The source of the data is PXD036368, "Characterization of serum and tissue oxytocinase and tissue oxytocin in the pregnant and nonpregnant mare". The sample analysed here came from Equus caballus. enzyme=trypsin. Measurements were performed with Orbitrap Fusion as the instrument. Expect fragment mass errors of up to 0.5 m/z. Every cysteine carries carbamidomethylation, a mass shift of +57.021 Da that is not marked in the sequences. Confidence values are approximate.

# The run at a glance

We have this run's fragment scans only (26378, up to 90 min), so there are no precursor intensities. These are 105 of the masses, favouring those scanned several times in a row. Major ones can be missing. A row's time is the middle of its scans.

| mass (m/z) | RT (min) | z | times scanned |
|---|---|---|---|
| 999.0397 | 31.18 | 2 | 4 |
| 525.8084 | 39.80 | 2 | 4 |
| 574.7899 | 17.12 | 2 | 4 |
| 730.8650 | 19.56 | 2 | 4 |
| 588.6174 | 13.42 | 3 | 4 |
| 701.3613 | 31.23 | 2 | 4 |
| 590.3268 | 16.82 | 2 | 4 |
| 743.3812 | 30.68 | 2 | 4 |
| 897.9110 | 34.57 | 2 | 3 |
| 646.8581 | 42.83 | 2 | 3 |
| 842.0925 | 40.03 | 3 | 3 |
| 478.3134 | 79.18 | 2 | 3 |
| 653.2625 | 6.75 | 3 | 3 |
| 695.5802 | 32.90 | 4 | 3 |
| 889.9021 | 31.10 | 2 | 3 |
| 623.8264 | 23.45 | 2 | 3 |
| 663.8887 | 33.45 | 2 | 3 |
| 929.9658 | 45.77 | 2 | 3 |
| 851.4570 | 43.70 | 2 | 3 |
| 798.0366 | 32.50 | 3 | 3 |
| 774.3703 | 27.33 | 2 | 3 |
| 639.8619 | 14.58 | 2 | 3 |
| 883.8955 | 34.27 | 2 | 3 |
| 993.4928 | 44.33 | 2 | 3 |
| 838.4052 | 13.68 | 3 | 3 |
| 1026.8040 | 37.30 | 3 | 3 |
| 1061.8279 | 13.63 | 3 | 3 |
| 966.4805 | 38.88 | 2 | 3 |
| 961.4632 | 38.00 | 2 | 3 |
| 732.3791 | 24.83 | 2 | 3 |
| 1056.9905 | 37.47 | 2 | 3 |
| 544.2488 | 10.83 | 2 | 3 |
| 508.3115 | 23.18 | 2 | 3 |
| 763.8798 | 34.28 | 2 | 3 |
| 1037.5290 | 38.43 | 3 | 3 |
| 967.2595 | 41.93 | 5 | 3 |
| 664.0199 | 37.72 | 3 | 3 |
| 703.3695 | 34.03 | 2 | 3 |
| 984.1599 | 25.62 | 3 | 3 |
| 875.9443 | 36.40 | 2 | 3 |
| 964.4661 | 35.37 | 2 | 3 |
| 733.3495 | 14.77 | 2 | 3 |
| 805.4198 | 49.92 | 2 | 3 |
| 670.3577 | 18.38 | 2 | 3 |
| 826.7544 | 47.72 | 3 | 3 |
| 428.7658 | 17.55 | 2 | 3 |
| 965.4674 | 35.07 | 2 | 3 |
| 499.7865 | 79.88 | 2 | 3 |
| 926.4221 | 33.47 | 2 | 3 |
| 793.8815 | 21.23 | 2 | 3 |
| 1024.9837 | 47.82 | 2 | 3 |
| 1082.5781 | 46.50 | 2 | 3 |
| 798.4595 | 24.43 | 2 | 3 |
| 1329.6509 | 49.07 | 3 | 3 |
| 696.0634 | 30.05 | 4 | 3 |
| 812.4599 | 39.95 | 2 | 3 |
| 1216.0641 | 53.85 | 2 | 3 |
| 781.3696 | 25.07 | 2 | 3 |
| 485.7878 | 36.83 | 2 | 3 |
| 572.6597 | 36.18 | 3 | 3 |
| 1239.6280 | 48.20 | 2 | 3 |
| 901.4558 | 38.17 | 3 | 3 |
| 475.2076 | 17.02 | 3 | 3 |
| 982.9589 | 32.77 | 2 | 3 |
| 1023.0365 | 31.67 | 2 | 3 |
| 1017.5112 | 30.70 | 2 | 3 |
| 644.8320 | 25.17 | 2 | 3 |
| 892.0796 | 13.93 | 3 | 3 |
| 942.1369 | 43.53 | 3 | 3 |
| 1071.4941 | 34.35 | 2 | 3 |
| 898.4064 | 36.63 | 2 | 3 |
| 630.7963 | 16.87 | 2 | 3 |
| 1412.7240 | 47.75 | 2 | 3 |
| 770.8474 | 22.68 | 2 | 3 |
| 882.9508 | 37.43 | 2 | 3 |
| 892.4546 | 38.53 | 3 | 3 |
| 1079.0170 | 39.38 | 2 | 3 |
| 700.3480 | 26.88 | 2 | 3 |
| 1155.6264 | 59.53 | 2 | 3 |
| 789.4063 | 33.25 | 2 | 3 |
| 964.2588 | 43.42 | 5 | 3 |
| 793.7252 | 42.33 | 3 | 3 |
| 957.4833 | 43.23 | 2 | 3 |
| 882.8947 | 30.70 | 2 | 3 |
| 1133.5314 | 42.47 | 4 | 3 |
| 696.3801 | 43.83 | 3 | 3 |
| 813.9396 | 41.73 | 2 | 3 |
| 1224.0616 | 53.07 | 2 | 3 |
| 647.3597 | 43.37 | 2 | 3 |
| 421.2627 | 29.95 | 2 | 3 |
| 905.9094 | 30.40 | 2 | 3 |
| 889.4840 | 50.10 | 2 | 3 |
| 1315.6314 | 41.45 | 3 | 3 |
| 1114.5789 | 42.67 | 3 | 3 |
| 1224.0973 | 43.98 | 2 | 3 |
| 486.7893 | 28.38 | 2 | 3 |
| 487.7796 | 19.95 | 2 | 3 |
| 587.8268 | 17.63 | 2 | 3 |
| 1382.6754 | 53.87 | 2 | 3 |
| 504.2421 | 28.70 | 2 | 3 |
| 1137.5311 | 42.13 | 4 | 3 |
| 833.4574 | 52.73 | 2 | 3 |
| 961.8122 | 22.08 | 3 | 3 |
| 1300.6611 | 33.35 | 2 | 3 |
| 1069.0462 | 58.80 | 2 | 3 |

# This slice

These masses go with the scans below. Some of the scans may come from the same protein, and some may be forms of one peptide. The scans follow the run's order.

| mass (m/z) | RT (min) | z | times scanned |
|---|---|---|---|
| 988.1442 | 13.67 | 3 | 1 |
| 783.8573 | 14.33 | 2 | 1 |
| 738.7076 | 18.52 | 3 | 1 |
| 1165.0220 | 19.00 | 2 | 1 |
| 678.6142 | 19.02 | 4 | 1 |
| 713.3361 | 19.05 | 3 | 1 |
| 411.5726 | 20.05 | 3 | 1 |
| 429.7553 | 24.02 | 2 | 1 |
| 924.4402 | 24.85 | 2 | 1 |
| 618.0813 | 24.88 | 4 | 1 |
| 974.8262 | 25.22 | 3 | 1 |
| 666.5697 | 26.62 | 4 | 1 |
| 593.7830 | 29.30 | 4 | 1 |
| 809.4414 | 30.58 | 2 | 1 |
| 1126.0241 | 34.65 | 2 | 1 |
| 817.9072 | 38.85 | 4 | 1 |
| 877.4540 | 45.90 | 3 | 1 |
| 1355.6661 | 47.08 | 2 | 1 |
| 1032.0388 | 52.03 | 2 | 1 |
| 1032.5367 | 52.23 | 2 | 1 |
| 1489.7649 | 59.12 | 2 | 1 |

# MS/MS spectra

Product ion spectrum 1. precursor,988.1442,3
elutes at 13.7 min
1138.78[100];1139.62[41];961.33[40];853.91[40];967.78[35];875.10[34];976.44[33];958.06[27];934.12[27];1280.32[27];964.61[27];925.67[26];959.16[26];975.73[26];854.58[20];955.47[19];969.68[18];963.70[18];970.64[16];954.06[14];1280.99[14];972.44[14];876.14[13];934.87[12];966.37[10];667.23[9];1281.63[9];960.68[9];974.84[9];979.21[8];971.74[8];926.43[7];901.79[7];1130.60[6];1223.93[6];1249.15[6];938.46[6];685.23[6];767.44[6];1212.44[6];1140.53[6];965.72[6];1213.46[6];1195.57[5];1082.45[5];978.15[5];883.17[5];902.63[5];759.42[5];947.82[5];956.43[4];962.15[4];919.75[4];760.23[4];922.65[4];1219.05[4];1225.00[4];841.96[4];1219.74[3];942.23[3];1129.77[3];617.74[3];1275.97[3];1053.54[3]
Labelled peaks: no ion series assigned
Likeliest peptide: unidentified

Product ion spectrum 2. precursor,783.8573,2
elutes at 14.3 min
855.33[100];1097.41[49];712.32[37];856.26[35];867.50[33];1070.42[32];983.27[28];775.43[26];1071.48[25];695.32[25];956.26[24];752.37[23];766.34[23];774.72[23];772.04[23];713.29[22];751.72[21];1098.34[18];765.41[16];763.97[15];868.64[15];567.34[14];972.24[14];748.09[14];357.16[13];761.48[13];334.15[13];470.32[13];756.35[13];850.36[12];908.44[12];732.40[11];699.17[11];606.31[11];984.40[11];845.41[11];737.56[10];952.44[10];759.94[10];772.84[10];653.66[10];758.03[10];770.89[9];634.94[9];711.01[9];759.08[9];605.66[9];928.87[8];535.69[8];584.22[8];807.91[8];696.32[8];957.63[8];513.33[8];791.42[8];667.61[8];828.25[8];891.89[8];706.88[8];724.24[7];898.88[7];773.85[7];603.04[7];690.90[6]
Labelled peaks: y8 = 983.27, y9 +N = 1097.41, b3 +IKD = 357.16, b4 +I = 470.32, b5 +N = 584.22, b6 +D = 699.17, b5-NH3 = 567.34, prec-H2O(2+) = 774.72, y8+i = 984.40, y9+i = 1098.34
Likeliest peptide: IKDINDQM[Oxidation]DESSR
Match probability: 98%
Close rivals: none close

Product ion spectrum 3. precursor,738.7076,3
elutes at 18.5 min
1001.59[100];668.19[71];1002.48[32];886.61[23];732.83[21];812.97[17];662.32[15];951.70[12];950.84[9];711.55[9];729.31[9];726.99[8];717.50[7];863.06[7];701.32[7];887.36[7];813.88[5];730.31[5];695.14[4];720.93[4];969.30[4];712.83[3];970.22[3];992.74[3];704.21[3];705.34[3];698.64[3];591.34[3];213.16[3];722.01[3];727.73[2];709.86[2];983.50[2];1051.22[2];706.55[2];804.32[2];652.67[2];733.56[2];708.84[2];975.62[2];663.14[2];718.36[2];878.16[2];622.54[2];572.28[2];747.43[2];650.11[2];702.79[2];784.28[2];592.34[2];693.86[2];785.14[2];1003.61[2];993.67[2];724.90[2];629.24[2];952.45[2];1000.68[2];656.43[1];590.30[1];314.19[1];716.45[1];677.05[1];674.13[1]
Labelled peaks: y16(2+) = 812.97, y17(2+) +M[Oxidation] = 886.61, y19(2+) +TE = 1001.59, y19(3+) = 668.19, y20(2+) +V = 1051.22, b2 +LV = 213.16, y19-H2O(3+) or y19-NH3(3+) = 662.32, b18(2+) or y18(2+) = 950.84
Likeliest peptide: LVTEM[Oxidation]GTYATQSALSSSRPAK
Match probability: 99%
Close rivals: none close

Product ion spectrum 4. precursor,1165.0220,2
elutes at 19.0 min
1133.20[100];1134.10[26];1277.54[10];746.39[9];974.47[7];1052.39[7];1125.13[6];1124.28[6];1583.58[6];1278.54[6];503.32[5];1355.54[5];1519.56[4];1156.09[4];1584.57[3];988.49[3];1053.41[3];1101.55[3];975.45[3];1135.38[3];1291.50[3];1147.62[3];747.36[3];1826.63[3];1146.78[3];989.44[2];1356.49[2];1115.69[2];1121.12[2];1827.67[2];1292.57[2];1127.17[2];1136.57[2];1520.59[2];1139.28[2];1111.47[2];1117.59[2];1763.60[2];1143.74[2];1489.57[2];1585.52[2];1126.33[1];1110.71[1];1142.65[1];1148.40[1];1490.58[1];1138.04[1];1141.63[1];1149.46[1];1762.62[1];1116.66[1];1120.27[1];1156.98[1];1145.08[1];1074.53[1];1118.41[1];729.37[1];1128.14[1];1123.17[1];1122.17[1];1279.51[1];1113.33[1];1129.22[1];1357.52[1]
Labelled peaks: y4 = 503.32, y6 +QD = 746.39, y8 +ID = 974.47, y11 +STD = 1277.54, b9 = 1052.39, b12 +STD = 1355.54, b14 +ID = 1583.58, b16 +QD = 1826.63, prec-H2O(2+) = 1156.09, y6+i = 747.36, y8+i = 975.45, b9+i = 1053.41, y11+i = 1278.54, b12+i = 1356.49, b14+i = 1584.57, b16+i = 1827.67
Likeliest peptide: SNYATM[Oxidation]RPDSTDIDQDTINR
Match probability: 90%
Close rivals: none close

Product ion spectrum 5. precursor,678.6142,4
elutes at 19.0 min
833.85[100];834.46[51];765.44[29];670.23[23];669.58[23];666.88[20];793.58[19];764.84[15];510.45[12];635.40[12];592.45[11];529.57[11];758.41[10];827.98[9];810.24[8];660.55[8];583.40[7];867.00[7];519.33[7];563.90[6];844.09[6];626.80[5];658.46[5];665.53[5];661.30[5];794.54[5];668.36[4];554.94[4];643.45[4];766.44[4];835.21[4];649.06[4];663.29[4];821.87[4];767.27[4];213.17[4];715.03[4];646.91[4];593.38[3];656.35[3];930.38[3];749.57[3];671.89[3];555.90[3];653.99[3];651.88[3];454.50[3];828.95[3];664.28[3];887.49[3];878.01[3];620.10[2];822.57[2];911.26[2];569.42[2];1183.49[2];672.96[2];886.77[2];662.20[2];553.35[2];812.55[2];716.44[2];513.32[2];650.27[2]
Labelled peaks: y15(2+) = 764.84, y15(3+) = 510.45, y16(2+) +G = 793.58, y16(3+) = 529.57, y17(2+) +T = 844.09, y18(2+) +S = 887.49, y24(3+) = 810.24, b2 +IV = 213.17, b5 +AER = 569.42, b12(2+) = 592.45, y25-H2O(3+) = 827.98, b17(2+) or y25(3+) = 833.85
Likeliest peptide: IVAERPGTNSTGPAPM[Oxidation]APPRPPGPLSK
Match probability: 99%
Close rivals: none close

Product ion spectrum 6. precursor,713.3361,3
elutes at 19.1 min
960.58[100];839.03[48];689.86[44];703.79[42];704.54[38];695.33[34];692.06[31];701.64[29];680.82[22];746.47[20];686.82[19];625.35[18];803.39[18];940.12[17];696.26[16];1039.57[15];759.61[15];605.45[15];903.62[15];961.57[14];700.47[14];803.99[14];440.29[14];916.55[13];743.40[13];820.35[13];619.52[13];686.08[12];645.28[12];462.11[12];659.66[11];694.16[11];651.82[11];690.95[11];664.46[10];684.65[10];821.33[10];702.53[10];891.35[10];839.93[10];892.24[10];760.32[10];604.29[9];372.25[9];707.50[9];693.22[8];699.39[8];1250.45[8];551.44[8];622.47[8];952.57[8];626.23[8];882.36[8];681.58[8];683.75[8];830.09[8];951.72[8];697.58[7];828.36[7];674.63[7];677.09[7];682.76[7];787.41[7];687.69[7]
Labelled peaks: y4 = 440.29, y8 = 820.35, y12(2+) = 625.35, y16(2+) = 839.03, y17(2+) +E = 903.62, y18(2+) +N = 960.58, b4 = 462.11, b7 +ANL = 760.32, b12(2+) = 659.66, y16-H2O(2+) = 830.09, b7-NH3 = 743.40, y13(2+) or y19(3+) = 689.86, y14(2+) or y7-NH3 = 746.47, y15(2+) or y8-NH3 = 803.39, prec-H2O(3+) = 707.50
Likeliest peptide: AM[Oxidation]NEANLESLNDGHSVPPAR
Match probability: 99%
Close rivals: none close

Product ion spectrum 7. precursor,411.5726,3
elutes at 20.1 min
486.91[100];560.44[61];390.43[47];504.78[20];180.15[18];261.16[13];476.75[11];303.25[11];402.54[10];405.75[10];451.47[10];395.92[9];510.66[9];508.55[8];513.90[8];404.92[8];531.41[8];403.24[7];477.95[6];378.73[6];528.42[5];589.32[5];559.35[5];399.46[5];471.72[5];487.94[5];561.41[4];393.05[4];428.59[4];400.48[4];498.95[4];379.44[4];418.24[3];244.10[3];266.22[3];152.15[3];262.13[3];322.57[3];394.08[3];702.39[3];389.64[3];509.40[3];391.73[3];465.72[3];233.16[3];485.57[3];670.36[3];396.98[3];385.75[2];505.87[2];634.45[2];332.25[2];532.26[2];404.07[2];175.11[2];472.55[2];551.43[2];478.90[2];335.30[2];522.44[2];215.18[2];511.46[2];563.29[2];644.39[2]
Labelled peaks: y1 +R = 175.11, y2 +K = 303.25, y3 +D = 418.24, y4 +L = 531.41, y8(2+) = 451.47, y9(2+) +A = 486.91, y10(2+) +M[Oxidation] = 560.44, b2 +IM[Oxidation] = 261.16, b3 +A = 332.25, b6 +GSL = 589.32, b7 +L = 702.39, a2 = 233.16, prec-H2O(3+) = 405.75, y4+i = 532.26
Likeliest peptide: IM[Oxidation]AGSLLLDKR
Match probability: 99%
Close rivals: none close

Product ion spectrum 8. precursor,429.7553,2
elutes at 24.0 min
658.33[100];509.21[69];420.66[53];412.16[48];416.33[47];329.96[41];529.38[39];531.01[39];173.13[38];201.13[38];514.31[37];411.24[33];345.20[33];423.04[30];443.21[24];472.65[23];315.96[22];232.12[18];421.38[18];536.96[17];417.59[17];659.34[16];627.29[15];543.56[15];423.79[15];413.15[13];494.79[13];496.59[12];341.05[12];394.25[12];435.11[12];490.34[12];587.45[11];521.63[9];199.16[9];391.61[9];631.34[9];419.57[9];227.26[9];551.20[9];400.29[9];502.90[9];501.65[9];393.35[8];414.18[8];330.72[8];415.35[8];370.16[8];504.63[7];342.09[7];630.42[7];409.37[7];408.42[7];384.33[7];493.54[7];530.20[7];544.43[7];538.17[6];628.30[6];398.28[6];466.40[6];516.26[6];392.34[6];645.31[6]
Labelled peaks: y2 +GR = 232.12, y3 +I = 345.20, y4 +A = 416.33, y5 +L = 529.38, y6 +E = 658.33, b2 +SL = 201.13, b4 +EL = 443.21, b5 +A = 514.31, b6 +I = 627.29, y4-H2O = 398.28, a2 = 173.13, y6(2+) or b3 = 329.96, prec-H2O(2+) = 420.66, y5+i = 530.20, b6+i = 628.30, y6+i = 659.34
Likeliest peptide: SLELAIGR
Match probability: 80%
Close rivals: none close

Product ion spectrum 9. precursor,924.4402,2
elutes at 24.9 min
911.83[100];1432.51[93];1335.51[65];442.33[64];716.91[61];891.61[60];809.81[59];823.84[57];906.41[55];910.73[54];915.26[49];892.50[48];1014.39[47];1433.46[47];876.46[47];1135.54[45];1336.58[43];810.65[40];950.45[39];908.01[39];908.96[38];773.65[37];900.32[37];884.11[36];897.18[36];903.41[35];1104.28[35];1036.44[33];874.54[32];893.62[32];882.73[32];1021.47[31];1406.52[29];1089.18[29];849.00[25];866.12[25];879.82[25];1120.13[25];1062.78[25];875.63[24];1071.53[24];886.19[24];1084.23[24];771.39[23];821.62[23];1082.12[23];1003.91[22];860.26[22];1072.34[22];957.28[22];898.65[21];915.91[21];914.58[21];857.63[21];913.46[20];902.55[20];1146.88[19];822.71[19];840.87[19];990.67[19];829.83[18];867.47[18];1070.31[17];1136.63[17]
Labelled peaks: y4 = 442.33, y8 = 857.63, y10 +DY = 1135.54, y12 +TV = 1335.51, y15(2+) +PSV = 809.81, y16(2+) +D = 867.47, b13 = 1406.52, prec-H2O(2+) = 915.26, y10+i = 1136.63, y12+i = 1336.58
Likeliest peptide: NDPSVTVDYNTAEPAVR
Match probability: 90%
Close rivals: none close

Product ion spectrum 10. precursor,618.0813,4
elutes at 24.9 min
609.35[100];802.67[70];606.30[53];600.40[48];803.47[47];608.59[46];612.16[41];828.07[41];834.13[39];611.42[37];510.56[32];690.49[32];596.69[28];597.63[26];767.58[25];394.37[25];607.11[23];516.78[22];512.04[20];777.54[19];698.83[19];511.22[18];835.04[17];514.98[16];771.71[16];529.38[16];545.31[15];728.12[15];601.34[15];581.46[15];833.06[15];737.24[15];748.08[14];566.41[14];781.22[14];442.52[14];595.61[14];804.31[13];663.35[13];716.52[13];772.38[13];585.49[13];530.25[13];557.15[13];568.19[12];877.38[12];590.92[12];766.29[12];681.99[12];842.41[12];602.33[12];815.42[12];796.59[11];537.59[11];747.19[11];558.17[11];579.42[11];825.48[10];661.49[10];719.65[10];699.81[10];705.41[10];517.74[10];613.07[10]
Labelled peaks: y6 = 690.49, y13(2+) = 663.35, y16(2+) +ITD = 828.07, b7 = 716.52, b8 +V = 815.42, b14(2+) = 719.65
Likeliest peptide: KGVNFAVVITDGHVTGSPCGGIKR
Match probability: 99%
Close rivals: none close

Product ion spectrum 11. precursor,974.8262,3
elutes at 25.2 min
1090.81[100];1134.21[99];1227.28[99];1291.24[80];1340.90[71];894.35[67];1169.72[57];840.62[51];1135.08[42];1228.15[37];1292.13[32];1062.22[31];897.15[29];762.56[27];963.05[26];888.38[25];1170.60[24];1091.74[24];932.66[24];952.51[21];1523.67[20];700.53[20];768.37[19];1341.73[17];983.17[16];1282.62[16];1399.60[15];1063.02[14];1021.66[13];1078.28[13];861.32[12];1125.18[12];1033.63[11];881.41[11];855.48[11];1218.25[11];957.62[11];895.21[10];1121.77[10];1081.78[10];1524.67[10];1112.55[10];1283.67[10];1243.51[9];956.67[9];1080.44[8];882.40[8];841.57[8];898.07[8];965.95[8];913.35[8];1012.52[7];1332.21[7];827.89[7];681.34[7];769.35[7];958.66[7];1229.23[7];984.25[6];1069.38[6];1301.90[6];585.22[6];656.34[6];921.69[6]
Labelled peaks: y7 = 681.34, y8 +S = 768.37, y9 +L = 881.41, y10 +A = 952.51, y11 +Q = 1080.44, y16 = 1523.67, y16(2+) = 762.56, y17(2+) +R = 840.62, y18(2+) +L = 897.15, y19(2+) +A = 932.66, y20(2+) +T = 983.17, y21(2+) +T = 1033.63, y22(2+) +G = 1062.22, y23(2+) +G = 1090.81, y24(2+) +S = 1134.21, y25(2+) +A = 1169.72, y26(2+) +D = 1227.28, y27(2+) +Q = 1291.24, y27(3+) = 861.32, y28(2+) +V = 1340.90, y28(3+) = 894.35, b5 = 585.22, b6 +A = 656.34, b13 = 1243.51, b14 +R = 1399.60, b14(2+) = 700.53, b17(2+) +PSA = 827.89, b21(2+) = 1021.66, b22(2+) +L = 1078.28, b23(2+) +S = 1121.77, b27(2+) = 1301.90, y23-H2O(2+) = 1081.78, y24-H2O(2+) = 1125.18, y26-H2O(2+) = 1218.25, b21-H2O(2+) = 1012.52, b12-H2O or b23-H2O(2+) = 1112.55, y8+i = 769.35, y16+i = 1524.67
Likeliest peptide: IEVQDASGGTTALRPSASTQALSSSVSSSK
Match probability: 99%
Close rivals: none close

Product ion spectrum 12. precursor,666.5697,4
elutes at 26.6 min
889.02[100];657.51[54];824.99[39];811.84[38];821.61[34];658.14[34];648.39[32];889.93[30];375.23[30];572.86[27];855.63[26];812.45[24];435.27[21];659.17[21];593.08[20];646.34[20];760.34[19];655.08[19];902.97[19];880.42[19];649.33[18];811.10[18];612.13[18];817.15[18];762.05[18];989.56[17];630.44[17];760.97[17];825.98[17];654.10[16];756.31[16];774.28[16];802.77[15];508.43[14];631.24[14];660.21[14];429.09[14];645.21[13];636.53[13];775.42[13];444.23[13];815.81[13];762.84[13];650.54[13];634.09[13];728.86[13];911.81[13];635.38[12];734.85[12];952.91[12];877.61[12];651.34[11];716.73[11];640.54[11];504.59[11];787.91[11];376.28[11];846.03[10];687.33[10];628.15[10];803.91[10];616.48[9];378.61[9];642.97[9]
Labelled peaks: y13(2+) = 760.34, y14(2+) +E = 824.99, y15(2+) +Q = 889.02, b6 = 687.33, b7 +S = 774.28, b9(2+) +IQ = 508.43, b10(2+) +E = 572.86, b11(2+) +S = 616.48, b4-H2O or b8(2+) = 444.23
Likeliest peptide: KM[Oxidation]ADPQSIQESQNLSM[Oxidation]FLANHNK
Match probability: 90%
Close rivals: none close

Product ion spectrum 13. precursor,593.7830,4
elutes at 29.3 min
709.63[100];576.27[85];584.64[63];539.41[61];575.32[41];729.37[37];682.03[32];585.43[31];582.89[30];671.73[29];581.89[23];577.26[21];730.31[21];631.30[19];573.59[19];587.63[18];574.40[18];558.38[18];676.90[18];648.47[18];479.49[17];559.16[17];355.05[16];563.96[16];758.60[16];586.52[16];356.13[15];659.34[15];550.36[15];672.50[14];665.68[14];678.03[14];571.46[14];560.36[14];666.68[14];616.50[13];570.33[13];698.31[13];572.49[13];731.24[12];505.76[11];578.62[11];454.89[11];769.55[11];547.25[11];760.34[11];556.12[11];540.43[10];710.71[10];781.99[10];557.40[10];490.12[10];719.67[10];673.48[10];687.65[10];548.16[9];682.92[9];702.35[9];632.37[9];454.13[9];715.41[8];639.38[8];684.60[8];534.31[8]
Labelled peaks: y9(2+) = 539.41, y11(2+) +AI = 631.30, y12(2+) +T = 682.03, y14(2+) +TV = 781.99, b12(2+) = 648.47, b13(2+) or y18(3+) = 676.90
Likeliest peptide: ALCNHDVTVTAIGIGDM[Oxidation]FHER
Match probability: 90%
Close rivals: none close

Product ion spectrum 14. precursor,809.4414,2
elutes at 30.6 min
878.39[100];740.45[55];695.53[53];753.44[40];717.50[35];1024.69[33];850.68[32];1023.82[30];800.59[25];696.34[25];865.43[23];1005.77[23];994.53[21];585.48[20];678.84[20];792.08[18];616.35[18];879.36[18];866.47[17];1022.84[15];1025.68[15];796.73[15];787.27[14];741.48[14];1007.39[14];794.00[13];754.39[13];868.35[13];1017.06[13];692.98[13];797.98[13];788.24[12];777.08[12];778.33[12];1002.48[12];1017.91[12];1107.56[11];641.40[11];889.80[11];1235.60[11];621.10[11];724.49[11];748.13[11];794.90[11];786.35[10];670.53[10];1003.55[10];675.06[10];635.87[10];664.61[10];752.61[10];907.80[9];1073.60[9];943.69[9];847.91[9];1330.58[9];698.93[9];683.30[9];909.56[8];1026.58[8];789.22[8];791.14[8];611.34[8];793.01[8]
Labelled peaks: y5 = 616.35, y6 +H = 753.44, y7 +I = 866.47, y8 +Q = 994.53, y9 +L = 1107.56, y10(2+) +Y = 635.87, y11(2+) +Y = 717.50, b7 = 865.43, b8 +H = 1002.48, b9 +A = 1073.60, b11 +QE = 1330.58, prec-H2O(2+) = 800.59, y6+i = 754.39
Likeliest peptide: ALYYLQIHAQELR
Match probability: 99%
Close rivals: none close

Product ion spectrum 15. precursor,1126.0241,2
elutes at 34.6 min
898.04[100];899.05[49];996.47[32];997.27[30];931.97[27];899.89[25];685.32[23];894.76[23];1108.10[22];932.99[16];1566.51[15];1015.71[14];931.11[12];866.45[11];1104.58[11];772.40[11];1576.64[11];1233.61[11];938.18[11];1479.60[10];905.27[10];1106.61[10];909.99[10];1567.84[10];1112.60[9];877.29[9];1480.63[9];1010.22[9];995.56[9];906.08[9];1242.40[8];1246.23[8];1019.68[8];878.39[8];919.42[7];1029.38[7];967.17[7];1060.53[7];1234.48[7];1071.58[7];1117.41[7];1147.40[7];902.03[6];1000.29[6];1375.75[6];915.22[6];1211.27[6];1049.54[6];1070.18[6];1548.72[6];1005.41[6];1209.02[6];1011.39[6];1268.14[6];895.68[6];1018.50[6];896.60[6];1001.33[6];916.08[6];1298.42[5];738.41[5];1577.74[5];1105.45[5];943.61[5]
Labelled peaks: y6 = 685.32, y7 +S = 772.40, y8 +F = 919.42, y9 +V = 1018.50, y10 +E = 1147.40, y14 = 1576.64, y16(2+) +HF = 931.11, b8 = 877.29, b9 +Q = 1005.41, b10 +V = 1104.58, b11 +E = 1233.61, b13 +VF = 1479.60, b14 +S = 1566.51, b17(2+) +PPN = 938.18, b14-H2O = 1548.72, b10+i = 1105.45, b11+i = 1234.48, b13+i = 1480.63, y14+i = 1577.74
Likeliest peptide: YGGLHFSDQVEVFSPPNSDR
Match probability: 99%
Close rivals: none close

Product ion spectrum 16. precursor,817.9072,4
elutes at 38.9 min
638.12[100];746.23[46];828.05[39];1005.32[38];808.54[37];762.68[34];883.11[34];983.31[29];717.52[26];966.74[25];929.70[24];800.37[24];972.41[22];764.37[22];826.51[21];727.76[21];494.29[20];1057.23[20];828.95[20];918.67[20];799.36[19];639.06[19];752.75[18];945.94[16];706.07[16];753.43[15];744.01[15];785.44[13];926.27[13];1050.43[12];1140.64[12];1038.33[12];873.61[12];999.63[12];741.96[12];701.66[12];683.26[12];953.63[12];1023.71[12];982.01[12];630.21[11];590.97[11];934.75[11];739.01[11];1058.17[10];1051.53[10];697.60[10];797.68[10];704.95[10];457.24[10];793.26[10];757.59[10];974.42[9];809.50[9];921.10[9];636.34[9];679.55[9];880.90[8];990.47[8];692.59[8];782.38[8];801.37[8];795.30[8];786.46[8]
Labelled peaks: y7 = 782.38, y13(2+) = 762.68, y14(2+) +Q = 826.51, y15(2+) +I = 883.11, y16(2+) +A = 918.67, y17(2+) +E = 983.31, y26(3+) = 1005.32, b9 = 999.63, b13(2+) = 717.52, b16(2+) +AIQ = 873.61
Likeliest peptide: VGVVQYSHEGTFEAIQLDDERINSLSSFK
Match probability: 99%
Close rivals: none close

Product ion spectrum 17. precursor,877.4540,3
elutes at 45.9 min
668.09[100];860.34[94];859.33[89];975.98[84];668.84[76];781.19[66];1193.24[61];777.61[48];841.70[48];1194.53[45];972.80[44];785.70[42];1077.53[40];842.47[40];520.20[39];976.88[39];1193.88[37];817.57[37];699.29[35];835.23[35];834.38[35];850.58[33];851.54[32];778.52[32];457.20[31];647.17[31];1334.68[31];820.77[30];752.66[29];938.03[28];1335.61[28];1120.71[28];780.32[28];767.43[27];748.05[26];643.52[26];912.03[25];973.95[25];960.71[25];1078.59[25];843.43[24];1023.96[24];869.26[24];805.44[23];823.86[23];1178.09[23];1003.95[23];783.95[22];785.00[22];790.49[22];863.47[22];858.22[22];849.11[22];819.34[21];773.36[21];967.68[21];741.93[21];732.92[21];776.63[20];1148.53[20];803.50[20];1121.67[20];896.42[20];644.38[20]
Labelled peaks: y7 = 850.58, y9 +IN = 1077.53, y10 +A = 1148.53, y11(2+) +H = 643.52, y19(2+) = 1003.95, y21(2+) +SF = 1120.71, y22(2+) +N = 1178.09, y22(3+) = 785.70, b14(2+) = 741.93, b15(2+) +A = 777.61, b16(2+) +I = 834.38, b18(2+) +NY = 972.80, b22(2+) = 1193.24, b14-H2O(2+) = 732.92, y9+i = 1078.59
Likeliest peptide: YLNSFSHVGAGIVHAINYVVQDAR
Match probability: 99%
Close rivals: none close

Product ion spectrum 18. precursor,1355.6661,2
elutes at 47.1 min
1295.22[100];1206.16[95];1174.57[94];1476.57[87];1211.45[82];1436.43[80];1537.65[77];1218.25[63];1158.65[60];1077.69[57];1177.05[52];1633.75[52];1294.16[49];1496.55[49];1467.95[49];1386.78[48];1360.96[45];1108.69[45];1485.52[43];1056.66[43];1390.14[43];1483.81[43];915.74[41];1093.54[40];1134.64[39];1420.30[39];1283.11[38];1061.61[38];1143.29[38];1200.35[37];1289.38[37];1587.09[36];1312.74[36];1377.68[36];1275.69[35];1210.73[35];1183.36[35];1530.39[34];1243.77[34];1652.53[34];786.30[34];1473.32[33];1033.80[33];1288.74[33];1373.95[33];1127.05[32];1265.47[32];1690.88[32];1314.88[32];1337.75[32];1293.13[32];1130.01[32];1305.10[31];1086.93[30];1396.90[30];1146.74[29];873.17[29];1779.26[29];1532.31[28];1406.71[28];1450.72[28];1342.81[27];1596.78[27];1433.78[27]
Labelled peaks: no ion series assigned
Likeliest peptide: none found

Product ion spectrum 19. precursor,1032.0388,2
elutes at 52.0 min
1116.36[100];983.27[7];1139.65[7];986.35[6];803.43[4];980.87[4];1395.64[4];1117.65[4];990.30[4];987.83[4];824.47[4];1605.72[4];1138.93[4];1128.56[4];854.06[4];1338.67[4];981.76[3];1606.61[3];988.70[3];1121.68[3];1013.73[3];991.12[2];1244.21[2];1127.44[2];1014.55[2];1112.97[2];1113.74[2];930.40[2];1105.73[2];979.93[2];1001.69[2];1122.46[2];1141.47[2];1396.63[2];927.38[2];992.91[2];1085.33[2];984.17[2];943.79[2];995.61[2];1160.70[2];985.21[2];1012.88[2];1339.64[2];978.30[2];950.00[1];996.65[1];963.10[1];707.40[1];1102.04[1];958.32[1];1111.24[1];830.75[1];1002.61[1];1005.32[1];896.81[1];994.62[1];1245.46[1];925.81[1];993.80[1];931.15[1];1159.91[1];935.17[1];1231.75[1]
Labelled peaks: y10 = 1128.56, y12 +PL = 1338.67, y13 +G = 1395.64, y15 +PI = 1605.72, y15(2+) = 803.43, y16(2+) +T = 854.06, b12 = 1105.73, y12+i = 1339.64, y13+i = 1396.63, y15+i = 1606.61
Likeliest peptide: GIGETPIGPLGISYLDDFAK
Match probability: 90%
Close rivals: none close

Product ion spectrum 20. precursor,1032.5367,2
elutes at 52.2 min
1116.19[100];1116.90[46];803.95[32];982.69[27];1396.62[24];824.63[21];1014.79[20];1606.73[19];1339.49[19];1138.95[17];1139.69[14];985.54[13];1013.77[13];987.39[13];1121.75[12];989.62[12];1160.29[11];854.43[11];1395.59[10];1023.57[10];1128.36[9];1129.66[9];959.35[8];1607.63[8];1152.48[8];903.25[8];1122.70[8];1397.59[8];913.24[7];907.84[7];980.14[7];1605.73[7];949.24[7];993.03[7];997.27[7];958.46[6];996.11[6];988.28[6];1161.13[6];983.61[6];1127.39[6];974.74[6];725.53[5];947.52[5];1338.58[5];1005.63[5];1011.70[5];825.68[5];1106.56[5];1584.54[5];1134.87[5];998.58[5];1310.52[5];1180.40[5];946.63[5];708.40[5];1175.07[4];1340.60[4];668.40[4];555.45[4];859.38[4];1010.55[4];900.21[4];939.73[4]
Labelled peaks: y6 = 708.40, y8 +SY = 958.46, y10 +GI = 1128.36, y13 +GPL = 1395.59, y15 +PI = 1605.73, b6 = 555.45, b7 +I = 668.40, b8 +G = 725.53, y7-NH3 or y16(2+) = 854.43
Likeliest peptide: GIGETPIGPLGISYLDDFAK selected as M+1
Match probability: 65%
Close rivals: none close

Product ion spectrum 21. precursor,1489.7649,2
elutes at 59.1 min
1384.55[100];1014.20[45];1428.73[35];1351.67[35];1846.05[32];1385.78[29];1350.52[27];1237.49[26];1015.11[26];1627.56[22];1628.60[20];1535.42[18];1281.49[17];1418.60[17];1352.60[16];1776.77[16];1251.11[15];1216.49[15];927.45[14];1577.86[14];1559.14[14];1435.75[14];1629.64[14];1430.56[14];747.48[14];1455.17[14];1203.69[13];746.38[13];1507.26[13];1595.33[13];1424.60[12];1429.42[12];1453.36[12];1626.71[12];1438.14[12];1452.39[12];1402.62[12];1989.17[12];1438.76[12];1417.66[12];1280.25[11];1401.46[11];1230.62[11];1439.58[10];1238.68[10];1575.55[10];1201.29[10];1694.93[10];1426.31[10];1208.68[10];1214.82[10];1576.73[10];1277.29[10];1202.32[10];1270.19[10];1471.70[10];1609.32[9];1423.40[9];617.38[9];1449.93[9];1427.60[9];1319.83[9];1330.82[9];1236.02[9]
Labelled peaks: y13 = 1201.29, y15 +SL = 1401.46, y18 +PGA = 1626.71, b6 = 617.38, b7 +E = 746.38, b12 = 1237.49, b13 +L = 1350.52, y15-NH3 = 1384.55, y13+i = 1202.32, b12+i = 1238.68, y15+i = 1402.62
Likeliest peptide: FSAVLVEPPPLSLPGASLSAQELSSGPGDGP selected as M+2
Match probability: 60%
Close rivals: none close

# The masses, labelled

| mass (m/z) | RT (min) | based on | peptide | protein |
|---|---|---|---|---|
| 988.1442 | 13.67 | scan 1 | not assigned | - |
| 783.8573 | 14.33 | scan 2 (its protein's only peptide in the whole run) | IKDINDQM[Oxidation]DESSR | PHLDB2 (rests on one peptide) |
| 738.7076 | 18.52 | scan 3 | LVTEM[Oxidation]GTYATQSALSSSRPAK | COPB1 |
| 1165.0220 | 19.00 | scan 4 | SNYATM[Oxidation]RPDSTDIDQDTINR | COL6A2 |
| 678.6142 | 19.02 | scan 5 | IVAERPGTNSTGPAPM[Oxidation]APPRPPGPLSK | TRIM28 |
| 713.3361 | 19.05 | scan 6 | AM[Oxidation]NEANLESLNDGHSVPPAR | SLCO1B3 |
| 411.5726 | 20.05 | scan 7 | IM[Oxidation]AGSLLLDKR | CYFIP1 |
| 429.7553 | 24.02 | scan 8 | SLELAIGR (uncertain) | CYFIP1, if the peptide is right |
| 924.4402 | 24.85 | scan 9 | NDPSVTVDYNTAEPAVR | TNS2 |
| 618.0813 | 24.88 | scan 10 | KGVNFAVVITDGHVTGSPCGGIKR | COL6A2 |
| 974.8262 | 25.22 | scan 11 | IEVQDASGGTTALRPSASTQALSSSVSSSK | DDB1 |
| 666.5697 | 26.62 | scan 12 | KM[Oxidation]ADPQSIQESQNLSM[Oxidation]FLANHNK | CYFIP1 |
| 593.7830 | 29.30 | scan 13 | ALCNHDVTVTAIGIGDM[Oxidation]FHER | COL6A2 |
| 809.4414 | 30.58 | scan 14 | ALYYLQIHAQELR | DDB1 |
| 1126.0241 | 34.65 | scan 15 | YGGLHFSDQVEVFSPPNSDR | COL6A2 |
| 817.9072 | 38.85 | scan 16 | VGVVQYSHEGTFEAIQLDDERINSLSSFK | COL6A2 |
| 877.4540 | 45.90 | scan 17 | YLNSFSHVGAGIVHAINYVVQDAR | COL6A2 |
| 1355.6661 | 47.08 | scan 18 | not assigned | - |
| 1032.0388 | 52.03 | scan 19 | GIGETPIGPLGISYLDDFAK | SLCO1B3 |
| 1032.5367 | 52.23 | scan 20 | GIGETPIGPLGISYLDDFAK selected as M+1 (uncertain) | SLCO1B3, if the peptide is right |
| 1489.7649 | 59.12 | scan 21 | FSAVLVEPPPLSLPGASLSAQELSSGPGDGP selected as M+2 (uncertain) | TRIM28, if the peptide is right |

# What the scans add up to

- Scans 4, 10, 13, 15, 16 and 17: 6 peptides of Collagen alpha-2(VI) chain (COL6A2, A0A9L0T114). These scans cover residues 92-111, 147-170, 209-228, 655-683, 741-761 and 905-928 of its 1014 residues.
- Scans 6 and 19: 2 peptides of Solute carrier organic anion transporter family member (SLCO1B3, F6SUK0). These scans cover residues 183-202 and 666-685 of its 692 residues. Scan 20 may belong here too.
- Scans 7 and 12: 2 peptides of Cytoplasmic FMR1-interacting protein (CYFIP1, F6SLX2). These scans cover residues 197-219 and 702-712 of its 1204 residues. Scan 8 may belong here too.
- Scans 11 and 14: 2 peptides of DNA damage-binding protein 1 (DDB1, A0A9L0SEP4). These scans cover residues 661-673 and 886-915 of its 1286 residues.